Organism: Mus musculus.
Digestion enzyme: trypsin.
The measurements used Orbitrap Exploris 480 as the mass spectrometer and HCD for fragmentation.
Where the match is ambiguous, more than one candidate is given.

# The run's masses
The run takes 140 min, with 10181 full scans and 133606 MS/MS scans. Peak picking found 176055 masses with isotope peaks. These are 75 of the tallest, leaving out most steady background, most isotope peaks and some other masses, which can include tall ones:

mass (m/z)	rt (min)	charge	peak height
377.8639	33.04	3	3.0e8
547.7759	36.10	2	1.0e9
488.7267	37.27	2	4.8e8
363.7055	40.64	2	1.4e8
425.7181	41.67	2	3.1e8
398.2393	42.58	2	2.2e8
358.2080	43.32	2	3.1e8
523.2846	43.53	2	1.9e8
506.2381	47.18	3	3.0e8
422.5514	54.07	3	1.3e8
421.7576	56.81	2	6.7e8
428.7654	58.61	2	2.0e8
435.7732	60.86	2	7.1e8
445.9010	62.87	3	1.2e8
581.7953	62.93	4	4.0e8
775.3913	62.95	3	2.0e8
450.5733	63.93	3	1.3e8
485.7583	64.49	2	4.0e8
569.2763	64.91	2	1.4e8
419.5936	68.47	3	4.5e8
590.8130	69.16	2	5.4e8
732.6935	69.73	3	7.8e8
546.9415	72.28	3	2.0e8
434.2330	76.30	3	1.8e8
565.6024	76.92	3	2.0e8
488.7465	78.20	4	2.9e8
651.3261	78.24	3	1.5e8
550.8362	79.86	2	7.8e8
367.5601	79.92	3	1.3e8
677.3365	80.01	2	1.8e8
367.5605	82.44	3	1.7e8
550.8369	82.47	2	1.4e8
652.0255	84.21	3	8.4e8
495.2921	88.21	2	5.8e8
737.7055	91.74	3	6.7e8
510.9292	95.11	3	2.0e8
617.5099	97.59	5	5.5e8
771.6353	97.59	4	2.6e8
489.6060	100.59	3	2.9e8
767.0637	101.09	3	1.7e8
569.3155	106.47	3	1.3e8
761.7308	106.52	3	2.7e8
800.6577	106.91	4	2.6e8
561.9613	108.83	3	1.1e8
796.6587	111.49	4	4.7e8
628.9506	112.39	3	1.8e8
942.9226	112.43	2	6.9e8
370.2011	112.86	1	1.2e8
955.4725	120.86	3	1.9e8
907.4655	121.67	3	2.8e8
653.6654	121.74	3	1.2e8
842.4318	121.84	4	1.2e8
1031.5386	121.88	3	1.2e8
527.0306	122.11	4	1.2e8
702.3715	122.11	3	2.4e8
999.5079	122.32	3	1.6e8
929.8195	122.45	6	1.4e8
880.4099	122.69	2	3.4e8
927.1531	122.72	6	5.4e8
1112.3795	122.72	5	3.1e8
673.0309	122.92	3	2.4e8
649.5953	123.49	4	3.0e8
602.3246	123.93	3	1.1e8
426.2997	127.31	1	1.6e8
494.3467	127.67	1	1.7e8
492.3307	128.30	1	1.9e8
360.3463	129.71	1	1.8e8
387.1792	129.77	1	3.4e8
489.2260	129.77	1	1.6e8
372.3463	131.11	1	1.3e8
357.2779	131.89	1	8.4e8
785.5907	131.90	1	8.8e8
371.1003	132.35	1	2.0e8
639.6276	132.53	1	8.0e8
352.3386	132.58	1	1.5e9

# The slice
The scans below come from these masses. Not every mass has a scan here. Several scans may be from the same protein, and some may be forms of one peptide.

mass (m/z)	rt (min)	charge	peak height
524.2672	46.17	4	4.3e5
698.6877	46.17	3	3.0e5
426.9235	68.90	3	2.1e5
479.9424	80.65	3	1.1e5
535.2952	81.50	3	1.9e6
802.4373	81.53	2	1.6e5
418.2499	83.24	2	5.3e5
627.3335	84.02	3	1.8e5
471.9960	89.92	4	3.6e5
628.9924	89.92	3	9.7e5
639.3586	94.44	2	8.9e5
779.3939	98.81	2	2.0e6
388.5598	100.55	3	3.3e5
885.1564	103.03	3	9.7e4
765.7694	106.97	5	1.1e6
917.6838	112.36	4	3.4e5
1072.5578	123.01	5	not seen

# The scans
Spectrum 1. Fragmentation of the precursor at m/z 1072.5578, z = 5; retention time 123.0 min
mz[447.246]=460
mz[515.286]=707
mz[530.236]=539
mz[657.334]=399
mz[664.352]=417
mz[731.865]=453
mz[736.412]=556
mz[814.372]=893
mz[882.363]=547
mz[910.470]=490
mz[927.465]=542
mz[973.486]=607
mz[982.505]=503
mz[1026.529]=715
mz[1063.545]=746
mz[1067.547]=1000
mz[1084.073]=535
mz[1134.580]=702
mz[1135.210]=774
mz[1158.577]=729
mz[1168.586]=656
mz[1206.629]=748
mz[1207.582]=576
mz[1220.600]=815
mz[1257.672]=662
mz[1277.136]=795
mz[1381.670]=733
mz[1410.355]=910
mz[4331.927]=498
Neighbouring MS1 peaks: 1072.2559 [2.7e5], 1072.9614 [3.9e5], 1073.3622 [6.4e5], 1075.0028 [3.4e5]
Rank 1: none found

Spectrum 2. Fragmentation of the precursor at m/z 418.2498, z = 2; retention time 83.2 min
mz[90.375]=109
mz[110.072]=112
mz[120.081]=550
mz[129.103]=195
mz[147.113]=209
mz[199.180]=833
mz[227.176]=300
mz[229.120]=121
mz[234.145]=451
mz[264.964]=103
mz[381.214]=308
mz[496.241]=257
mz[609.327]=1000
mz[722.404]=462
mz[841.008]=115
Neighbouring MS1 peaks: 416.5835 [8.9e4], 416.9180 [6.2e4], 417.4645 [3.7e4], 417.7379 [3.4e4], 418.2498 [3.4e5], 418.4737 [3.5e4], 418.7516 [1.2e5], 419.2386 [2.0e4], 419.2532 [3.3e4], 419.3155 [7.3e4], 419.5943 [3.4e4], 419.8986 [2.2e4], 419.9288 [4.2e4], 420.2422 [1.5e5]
Rank 1: ILLDFSK (0.99)
Labelled peaks:
m/z 147.11: y1 +K
m/z 234.15: y2 +S
m/z 381.21: y3 +F
m/z 496.24: y4 +D
m/z 609.33: y5 +L
m/z 722.40: y6 +L
m/z 227.18: b2 +IL
m/z 129.10: y1-H2O
m/z 199.18: a2
m/z 229.12: int. LD
m/z 120.08: F immonium

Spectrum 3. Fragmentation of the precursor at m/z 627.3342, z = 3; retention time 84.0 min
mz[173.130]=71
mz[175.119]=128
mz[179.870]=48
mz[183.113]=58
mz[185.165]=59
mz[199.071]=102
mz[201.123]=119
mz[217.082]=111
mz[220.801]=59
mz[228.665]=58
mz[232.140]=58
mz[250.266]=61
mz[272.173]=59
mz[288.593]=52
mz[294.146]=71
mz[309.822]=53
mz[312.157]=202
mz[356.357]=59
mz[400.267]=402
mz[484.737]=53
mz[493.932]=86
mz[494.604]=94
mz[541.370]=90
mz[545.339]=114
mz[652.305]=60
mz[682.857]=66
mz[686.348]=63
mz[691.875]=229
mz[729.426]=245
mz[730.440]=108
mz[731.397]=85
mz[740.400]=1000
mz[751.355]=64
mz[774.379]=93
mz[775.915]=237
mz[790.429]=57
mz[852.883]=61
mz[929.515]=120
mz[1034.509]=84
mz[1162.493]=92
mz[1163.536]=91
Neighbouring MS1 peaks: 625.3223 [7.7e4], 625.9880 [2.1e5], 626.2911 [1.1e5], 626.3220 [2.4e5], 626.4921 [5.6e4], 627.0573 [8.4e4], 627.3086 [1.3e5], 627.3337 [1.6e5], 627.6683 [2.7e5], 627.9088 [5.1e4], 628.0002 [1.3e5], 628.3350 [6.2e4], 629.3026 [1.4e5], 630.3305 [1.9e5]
Rank 1: ESLAPPGRDEVPSSLLGR (0.90)
Labelled peaks:
m/z 175.12: y1 +R
m/z 232.14: y2 +G
m/z 545.34: y5 +SLL
m/z 729.43: y7 +PS
m/z 691.88: y13 2+
m/z 740.40: y14 2+ +P
m/z 775.92: y15 2+ +A
m/z 217.08: b2 +ES
m/z 731.40: y14-H2O 2+
m/z 199.07: b2-H2O
m/z 312.16: b3-H2O
m/z 790.43: b8-H2O
m/z 173.13: int. SL-CO
m/z 183.11: int. SL-H2O
m/z 201.12: int. SL
m/z 652.31: int. PPGRDE

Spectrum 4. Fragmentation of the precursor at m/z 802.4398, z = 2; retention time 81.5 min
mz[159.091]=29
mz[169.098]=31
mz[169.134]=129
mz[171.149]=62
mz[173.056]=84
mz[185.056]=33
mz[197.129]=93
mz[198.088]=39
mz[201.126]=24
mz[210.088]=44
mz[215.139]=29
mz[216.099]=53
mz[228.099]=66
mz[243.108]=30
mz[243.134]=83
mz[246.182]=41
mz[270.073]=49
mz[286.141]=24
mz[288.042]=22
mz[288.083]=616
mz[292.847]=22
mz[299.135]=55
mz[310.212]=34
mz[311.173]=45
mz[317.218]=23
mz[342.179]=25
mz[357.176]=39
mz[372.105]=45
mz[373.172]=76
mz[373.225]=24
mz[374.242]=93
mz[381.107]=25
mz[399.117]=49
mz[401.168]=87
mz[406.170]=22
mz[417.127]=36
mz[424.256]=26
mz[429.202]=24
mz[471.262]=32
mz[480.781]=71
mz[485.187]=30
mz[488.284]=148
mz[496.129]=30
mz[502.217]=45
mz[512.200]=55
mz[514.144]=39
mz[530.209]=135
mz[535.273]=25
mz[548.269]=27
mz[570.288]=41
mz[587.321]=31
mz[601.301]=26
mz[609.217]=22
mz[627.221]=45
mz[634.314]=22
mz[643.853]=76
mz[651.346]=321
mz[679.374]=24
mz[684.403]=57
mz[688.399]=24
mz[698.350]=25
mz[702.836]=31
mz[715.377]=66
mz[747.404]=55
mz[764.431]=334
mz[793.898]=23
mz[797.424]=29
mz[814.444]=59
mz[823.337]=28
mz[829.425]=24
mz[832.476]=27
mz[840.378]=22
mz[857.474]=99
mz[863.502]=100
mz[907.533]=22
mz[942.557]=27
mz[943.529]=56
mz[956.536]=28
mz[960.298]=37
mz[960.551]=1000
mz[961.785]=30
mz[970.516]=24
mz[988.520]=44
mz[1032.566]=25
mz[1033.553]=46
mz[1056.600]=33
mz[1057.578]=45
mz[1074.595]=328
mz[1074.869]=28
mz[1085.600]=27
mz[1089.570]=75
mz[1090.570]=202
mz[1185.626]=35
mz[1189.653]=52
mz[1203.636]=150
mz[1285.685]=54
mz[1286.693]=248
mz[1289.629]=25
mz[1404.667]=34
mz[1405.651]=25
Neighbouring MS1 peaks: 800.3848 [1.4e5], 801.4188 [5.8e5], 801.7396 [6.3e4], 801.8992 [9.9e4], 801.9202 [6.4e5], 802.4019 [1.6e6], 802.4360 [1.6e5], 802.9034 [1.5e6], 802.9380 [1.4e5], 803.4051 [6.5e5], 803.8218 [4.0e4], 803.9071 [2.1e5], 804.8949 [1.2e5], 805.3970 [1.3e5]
Rank 1: KYNLEVPLVSEQGK (0.90)
Labelled peaks:
m/z 548.27: y5
m/z 857.47: y8 +PLV
m/z 956.54: y9 +V
m/z 1085.60: y10 +E
m/z 747.40: b6
m/z 1056.60: b9 +PLV
Looks chimeric with: DGDLENPVLYNGAVK/2 at m/z 802.40, with b2 173.06, y2 246.18, b3 288.08, y3 317.22, y4 374.24, b4 401.17, y5 488.28, b5 530.21, y6 651.35, y7 764.43, b8 840.38, y8 863.50, y9 960.55, y10 1074.60, y11 1203.64

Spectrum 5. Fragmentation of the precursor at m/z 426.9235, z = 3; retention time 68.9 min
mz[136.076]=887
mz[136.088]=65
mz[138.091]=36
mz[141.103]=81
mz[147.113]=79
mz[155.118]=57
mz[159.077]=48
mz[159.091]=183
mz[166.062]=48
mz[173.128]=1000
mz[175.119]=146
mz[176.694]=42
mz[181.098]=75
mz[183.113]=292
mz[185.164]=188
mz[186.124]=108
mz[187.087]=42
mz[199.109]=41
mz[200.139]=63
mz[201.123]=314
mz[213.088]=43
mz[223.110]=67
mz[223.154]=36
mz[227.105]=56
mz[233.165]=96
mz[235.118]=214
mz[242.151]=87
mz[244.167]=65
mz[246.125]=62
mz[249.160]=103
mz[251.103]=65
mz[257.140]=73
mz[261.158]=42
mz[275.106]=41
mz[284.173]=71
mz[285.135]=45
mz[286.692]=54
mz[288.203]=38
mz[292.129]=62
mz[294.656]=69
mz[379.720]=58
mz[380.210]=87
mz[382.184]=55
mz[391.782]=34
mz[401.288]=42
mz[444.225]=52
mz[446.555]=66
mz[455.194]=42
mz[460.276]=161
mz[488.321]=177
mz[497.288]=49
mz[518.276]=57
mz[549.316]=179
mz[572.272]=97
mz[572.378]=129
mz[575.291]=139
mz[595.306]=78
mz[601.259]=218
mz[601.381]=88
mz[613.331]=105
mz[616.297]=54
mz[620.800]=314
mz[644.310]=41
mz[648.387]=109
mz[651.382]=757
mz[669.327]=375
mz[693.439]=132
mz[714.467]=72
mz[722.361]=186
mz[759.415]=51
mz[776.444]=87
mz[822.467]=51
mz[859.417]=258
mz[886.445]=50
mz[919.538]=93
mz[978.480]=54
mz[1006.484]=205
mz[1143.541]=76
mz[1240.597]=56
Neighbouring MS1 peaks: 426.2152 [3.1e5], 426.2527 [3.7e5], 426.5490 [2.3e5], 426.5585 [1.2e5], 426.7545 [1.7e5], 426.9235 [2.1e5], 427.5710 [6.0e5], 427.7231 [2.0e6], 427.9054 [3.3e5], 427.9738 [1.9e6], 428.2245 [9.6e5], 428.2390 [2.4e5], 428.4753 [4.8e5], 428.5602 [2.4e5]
Rank 1: LFVPEPRPVPK (0.90)
Labelled peaks:
m/z 147.11: y1 +K
m/z 244.17: y2 +P
m/z 693.44: y6
m/z 822.47: y7 +E
m/z 919.54: y8 +P
m/z 460.28: y8 2+
m/z 261.16: b2 +LF
m/z 233.17: a2

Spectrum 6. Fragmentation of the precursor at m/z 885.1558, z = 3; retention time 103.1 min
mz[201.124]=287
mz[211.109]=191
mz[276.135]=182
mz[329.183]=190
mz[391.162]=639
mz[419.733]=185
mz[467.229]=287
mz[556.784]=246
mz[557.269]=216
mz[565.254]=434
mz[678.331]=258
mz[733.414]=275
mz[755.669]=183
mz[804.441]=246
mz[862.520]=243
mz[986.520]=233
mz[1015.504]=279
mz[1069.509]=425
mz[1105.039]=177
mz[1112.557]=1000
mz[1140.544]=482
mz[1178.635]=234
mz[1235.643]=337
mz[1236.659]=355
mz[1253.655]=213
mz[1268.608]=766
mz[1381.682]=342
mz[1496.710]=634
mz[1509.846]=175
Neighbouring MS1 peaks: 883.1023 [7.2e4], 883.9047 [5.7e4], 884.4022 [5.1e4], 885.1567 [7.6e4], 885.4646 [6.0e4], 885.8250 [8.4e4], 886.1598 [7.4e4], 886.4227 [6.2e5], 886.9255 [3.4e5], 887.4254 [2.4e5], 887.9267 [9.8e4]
Rank 1: EVANAVVRPLGQALGTSSVAGSESLLK (0.60)
Labelled peaks:
m/z 733.41: y7
m/z 804.44: y8 +A
m/z 1178.64: y12
m/z 1235.64: y13 +G
m/z 211.11: b2-H2O
m/z 467.23: b5-H2O
m/z 201.12: a2

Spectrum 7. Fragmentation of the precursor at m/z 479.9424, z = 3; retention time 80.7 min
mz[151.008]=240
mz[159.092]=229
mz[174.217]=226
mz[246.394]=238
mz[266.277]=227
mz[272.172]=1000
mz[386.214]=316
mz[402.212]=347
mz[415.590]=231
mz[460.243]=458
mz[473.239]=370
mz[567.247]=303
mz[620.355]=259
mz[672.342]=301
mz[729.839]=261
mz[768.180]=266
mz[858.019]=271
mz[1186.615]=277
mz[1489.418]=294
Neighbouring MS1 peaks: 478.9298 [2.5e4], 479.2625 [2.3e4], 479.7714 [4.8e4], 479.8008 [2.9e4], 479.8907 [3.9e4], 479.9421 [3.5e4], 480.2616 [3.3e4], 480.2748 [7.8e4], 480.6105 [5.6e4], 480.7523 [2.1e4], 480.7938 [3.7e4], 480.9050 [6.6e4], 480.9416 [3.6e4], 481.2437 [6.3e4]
Rank 1: not identified

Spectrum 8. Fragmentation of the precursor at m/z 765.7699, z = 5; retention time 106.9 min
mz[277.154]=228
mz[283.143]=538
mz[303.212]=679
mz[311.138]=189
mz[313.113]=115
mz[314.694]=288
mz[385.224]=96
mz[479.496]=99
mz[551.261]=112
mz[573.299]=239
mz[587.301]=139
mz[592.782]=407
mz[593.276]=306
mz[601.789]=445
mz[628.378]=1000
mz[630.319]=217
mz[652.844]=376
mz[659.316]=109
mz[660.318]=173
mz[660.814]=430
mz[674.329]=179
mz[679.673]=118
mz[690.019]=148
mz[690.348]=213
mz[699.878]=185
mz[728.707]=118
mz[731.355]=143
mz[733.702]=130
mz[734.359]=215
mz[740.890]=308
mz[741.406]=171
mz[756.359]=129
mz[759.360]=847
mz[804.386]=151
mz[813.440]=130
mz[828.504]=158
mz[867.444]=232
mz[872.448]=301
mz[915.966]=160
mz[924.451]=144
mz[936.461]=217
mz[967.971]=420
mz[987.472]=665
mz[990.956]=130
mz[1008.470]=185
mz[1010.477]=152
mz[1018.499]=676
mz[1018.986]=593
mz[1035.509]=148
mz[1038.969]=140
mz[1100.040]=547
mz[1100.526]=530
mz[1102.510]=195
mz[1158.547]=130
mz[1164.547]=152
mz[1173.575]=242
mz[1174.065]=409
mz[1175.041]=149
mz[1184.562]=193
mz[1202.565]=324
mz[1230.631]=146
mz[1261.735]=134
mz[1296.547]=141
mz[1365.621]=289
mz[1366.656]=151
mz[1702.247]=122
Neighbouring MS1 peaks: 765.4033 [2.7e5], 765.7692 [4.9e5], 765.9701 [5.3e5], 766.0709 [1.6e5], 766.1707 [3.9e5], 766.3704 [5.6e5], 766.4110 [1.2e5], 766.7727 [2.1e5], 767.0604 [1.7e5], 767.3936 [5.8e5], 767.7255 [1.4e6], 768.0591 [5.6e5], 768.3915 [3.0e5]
Rank 1: RLDSTGELDNTYIFYTSDNGYHTGQFSLPIDKR as its M+1 isotope (0.98)
Labelled peaks:
m/z 303.21: y2 +KR
m/z 628.38: y5 +PID
m/z 314.69: y5 2+
m/z 828.50: y7 +SL
m/z 699.88: y12 2+
m/z 924.45: y16 2+
m/z 967.97: y17 2+ +S
m/z 1018.50: y18 2+ +T
m/z 1100.04: y19 2+ +Y
m/z 733.70: y19 3+
m/z 1173.58: y20 2+ +F
m/z 385.22: b3 +RLD
m/z 573.30: b5 +ST
m/z 630.32: b6 +G
m/z 759.36: b7 +E
m/z 872.45: b8 +L
m/z 987.47: b9 +D
m/z 551.26: b10 2+ +N
m/z 1202.57: b11 +T
m/z 601.79: b11 2+
m/z 1365.62: b12 +Y
m/z 1164.55: y20-H2O 2+
m/z 1184.56: b11-H2O
m/z 592.78: b11-H2O 2+
m/z 593.28: b11-NH3 2+
m/z 731.36: b13-NH3 2+
m/z 804.39: b14-H2O 2+
m/z 936.46: b16-H2O 2+
m/z 277.15: int. YI
m/z 283.14: int. FY-CO
m/z 311.14: int. FY

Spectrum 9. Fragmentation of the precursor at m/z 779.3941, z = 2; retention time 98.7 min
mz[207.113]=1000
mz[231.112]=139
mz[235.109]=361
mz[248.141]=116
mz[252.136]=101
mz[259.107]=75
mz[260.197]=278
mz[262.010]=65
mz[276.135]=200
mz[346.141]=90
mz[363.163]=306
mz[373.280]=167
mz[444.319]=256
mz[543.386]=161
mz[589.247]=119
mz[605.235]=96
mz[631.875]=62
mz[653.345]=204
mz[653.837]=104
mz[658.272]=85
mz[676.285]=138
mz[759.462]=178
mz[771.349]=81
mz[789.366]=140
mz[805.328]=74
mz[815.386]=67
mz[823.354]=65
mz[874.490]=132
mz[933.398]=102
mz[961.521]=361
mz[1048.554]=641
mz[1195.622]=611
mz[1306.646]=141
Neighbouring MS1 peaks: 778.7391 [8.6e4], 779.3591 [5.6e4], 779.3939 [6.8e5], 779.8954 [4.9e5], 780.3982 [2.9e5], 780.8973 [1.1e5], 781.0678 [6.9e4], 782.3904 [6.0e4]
Rank 1: SFQFSSDSEVAILK (0.99)
Labelled peaks:
m/z 260.20: y2 +LK
m/z 373.28: y3 +I
m/z 444.32: y4 +A
m/z 543.39: y5 +V
m/z 759.46: y7 +SE
m/z 874.49: y8 +D
m/z 961.52: y9 +S
m/z 1048.55: y10 +S
m/z 1195.62: y11 +F
m/z 235.11: b2 +SF
m/z 363.16: b3 +Q
m/z 1306.65: y12-NH3
m/z 653.35: y12-H2O 2+
m/z 653.84: y12-NH3 2+
m/z 346.14: b3-NH3
m/z 207.11: a2
m/z 248.14: int. FQ-CO
m/z 276.14: int. FQ

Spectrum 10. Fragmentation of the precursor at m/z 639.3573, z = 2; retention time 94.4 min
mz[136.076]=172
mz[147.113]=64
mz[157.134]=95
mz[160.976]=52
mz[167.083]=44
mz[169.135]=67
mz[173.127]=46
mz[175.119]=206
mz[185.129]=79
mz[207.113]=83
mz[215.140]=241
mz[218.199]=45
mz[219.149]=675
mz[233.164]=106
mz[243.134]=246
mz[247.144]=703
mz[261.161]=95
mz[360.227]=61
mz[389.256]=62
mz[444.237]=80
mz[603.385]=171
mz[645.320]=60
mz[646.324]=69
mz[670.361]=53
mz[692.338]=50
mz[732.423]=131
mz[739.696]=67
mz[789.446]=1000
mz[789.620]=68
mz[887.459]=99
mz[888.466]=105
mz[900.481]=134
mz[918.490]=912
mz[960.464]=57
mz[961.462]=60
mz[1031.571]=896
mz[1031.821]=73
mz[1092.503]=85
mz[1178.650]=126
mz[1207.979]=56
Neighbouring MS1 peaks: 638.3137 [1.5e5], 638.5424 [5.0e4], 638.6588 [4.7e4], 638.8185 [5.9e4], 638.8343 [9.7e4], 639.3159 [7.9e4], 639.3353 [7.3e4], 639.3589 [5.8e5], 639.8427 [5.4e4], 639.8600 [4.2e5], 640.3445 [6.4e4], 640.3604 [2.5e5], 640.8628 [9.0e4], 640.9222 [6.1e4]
Rank 1: VFLEGETITLR (0.99)
Labelled peaks:
m/z 175.12: y1 +R
m/z 389.26: y3 +TL
m/z 603.39: y5 +TI
m/z 732.42: y6 +E
m/z 789.45: y7 +G
m/z 918.49: y8 +E
m/z 1031.57: y9 +L
m/z 1178.65: y10 +F
m/z 247.14: b2 +VF
m/z 360.23: b3 +L
m/z 900.48: y8-H2O
m/z 219.15: a2
m/z 215.14: int. TI
m/z 233.16: int. FL-CO
m/z 243.13: int. LE
m/z 261.16: int. FL

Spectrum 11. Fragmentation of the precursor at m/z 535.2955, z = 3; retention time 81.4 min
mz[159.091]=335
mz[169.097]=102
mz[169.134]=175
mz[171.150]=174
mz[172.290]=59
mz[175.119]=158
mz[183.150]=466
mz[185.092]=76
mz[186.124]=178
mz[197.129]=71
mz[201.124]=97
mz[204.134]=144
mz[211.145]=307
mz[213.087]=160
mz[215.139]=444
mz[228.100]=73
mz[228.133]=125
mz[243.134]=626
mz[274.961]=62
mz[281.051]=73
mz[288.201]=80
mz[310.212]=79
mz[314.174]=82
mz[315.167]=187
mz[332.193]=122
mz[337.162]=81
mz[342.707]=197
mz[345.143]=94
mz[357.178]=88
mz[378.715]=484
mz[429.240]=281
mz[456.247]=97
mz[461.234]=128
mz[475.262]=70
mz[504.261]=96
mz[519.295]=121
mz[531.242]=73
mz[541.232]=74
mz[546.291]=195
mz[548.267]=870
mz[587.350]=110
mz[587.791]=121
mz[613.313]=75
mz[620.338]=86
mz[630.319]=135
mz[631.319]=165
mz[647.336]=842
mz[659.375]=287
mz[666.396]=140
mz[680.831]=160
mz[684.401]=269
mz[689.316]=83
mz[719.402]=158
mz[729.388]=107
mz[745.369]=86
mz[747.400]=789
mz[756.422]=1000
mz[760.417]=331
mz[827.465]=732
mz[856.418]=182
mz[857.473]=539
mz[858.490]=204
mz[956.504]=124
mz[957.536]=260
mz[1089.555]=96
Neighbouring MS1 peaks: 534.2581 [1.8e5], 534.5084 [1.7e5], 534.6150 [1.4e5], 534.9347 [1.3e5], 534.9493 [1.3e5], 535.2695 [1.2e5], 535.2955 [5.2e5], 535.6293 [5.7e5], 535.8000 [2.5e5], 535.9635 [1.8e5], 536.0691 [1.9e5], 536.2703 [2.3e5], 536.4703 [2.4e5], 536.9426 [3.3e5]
Same neutral mass as scan 4, at another charge and at about the same time. Recurring here: that scan's b6, y5 and y8.
Rank 1: KYNLEVPLVSEQGK (0.99)
Labelled peaks:
m/z 204.13: y2 +GK
m/z 332.19: y3 +Q
m/z 461.23: y4 +E
m/z 548.27: y5 +S
m/z 647.34: y6 +V
m/z 760.42: y7 +L
m/z 857.47: y8 +P
m/z 429.24: y8 2+
m/z 519.30: b4
m/z 747.40: b6 +EV
m/z 957.54: b8 +PL
m/z 729.39: b13 2+
m/z 186.12: y2-H2O
m/z 315.17: y3-NH3
m/z 531.24: y5-NH3
m/z 630.32: b5-H2O
m/z 310.21: int. VPL
m/z 345.14: int. SEQ
m/z 357.18: int. NLE
m/z 456.25: int. NLEV

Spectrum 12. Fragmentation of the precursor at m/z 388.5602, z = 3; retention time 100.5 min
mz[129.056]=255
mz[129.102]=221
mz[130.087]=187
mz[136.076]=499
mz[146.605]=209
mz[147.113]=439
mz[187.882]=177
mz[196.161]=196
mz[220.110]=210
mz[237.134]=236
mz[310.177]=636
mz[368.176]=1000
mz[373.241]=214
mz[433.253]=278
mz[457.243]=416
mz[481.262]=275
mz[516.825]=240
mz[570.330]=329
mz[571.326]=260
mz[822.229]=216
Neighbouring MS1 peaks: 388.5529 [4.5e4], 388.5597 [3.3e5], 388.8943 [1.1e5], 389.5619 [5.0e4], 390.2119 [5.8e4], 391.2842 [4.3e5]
Rank 1: MVHILLFYK (0.99)
Labelled peaks:
m/z 147.11: y1 +K
m/z 310.18: y2 +Y
m/z 457.24: y3 +F
m/z 570.33: y4 +L
m/z 368.18: b3 +MVH
m/z 481.26: b4 +I
m/z 129.10: y1-H2O
m/z 130.09: y1-NH3
m/z 237.13: int. VH
m/z 136.08: Y immonium

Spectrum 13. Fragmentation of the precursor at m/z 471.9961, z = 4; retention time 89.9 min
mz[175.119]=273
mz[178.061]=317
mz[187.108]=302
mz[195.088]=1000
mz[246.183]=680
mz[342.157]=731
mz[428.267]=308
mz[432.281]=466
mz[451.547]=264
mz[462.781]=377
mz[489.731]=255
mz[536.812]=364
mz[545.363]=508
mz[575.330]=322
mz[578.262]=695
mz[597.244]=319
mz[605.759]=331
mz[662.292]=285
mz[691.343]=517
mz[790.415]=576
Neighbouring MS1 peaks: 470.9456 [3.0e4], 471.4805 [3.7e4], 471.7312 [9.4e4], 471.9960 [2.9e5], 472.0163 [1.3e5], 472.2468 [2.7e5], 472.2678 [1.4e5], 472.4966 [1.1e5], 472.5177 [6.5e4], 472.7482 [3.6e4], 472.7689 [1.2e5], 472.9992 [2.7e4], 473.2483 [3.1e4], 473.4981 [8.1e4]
Rank 1: GHFQNTEFHELISVVK (0.90)
Labelled peaks:
m/z 246.18: y2 +VK
m/z 432.28: y4 +SV
m/z 545.36: y5 +I
m/z 462.78: y8 2+ +HEL
m/z 195.09: b2 +GH
m/z 342.16: b3 +F
m/z 605.76: b10-NH3 2+
m/z 662.29: b11-NH3 2+
m/z 187.11: int. SV

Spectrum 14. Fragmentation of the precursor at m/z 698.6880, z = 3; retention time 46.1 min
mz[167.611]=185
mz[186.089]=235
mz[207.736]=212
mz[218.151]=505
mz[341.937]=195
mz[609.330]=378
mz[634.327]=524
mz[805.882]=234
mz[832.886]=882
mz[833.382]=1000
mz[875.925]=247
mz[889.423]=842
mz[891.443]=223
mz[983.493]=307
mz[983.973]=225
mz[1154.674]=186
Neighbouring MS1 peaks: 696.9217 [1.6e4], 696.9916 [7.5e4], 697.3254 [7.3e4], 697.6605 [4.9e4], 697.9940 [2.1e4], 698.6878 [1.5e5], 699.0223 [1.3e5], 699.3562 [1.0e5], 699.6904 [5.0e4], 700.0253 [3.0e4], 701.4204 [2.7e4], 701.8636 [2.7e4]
Rank 1: KGQAVDYDGSRTQEEIVAK (0.90)
Labelled peaks:
m/z 218.15: y2 +AK
m/z 609.33: y11 2+
m/z 805.88: y14 2+ +DYD
m/z 983.49: y18 2+
m/z 832.89: b15 2+
m/z 889.42: b16 2+ +I
m/z 186.09: int. GQ
m/z 833.38: b15 2+ iso1

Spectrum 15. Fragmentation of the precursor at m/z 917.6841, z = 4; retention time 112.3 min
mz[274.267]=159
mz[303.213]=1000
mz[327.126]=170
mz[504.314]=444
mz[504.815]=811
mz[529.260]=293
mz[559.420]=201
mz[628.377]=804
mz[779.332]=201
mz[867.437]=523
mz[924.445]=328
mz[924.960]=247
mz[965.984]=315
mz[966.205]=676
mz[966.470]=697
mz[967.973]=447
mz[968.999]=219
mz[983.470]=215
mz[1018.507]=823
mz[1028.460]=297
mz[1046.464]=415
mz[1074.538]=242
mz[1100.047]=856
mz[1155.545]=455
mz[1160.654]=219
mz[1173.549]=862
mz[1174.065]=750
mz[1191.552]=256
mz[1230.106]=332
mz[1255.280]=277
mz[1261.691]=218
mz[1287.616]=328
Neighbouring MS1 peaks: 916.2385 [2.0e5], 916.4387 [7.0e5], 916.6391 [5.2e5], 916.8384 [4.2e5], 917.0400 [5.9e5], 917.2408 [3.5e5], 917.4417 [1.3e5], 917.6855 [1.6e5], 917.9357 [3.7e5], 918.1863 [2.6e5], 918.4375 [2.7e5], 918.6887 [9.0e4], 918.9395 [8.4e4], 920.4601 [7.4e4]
Rank 1: LDSTGELDNTYIFYTSDNGYHTGQFSLPIDKR (0.90)
Labelled peaks:
m/z 303.21: y2 +KR
m/z 628.38: y5 +PID
m/z 1160.65: y10
m/z 1261.69: y11 +T
m/z 924.45: y16 2+
m/z 967.97: y17 2+ +S
m/z 1018.51: y18 2+ +T
m/z 1100.05: y19 2+ +Y
m/z 1173.55: y20 2+ +F
m/z 1230.11: y21 2+ +I
m/z 1046.46: b10
m/z 1028.46: b10-H2O

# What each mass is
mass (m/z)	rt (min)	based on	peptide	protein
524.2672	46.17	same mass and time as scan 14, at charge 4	KGQAVDYDGSRTQEEIVAK	Pdia4
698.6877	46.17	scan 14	KGQAVDYDGSRTQEEIVAK	Pdia4
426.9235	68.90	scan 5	LFVPEPRPVPK	Ralgapb
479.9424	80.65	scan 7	unlabelled	-
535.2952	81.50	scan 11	KYNLEVPLVSEQGK	Fcgr1
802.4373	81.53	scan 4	KYNLEVPLVSEQGK	Fcgr1
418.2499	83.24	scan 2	ILLDFSK	Nr3c1
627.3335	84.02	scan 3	ESLAPPGRDEVPSSLLGR	Nr3c1
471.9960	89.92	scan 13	GHFQNTEFHELISVVK	Rbbp9
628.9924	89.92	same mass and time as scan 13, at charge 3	GHFQNTEFHELISVVK	Rbbp9
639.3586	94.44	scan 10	VFLEGETITLR	Fcgr2 (or a close relative)
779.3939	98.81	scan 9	SFQFSSDSEVAILK	Fcgr1
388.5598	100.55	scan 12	MVHILLFYK	Psmd10
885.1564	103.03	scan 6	EVANAVVRPLGQALGTSSVAGSESLLK (uncertain)	Ralgapb, if the peptide is right
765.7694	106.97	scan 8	RLDSTGELDNTYIFYTSDNGYHTGQFSLPIDKR as its M+1 isotope	Gns
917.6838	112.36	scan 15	LDSTGELDNTYIFYTSDNGYHTGQFSLPIDKR	Gns
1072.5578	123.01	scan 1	unlabelled	-

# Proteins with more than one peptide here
- Scans 2 and 3: 2 peptides of Glucocorticoid receptor (Nr3c1, P06537). These scans cover residues 5-22 and 62-68 of its 792 residues.
- Scans 4, 9 and 11: 2 peptides of High affinity immunoglobulin gamma Fc receptor I (Fcgr1, P26151). These scans cover residues 153-166 and 330-343 of its 404 residues.
- Scans 8 and 15: 2 peptides of N-acetylglucosamine-6-sulfatase (Gns, Q8BFR4). These scans cover residues 301-333 of its 544 residues.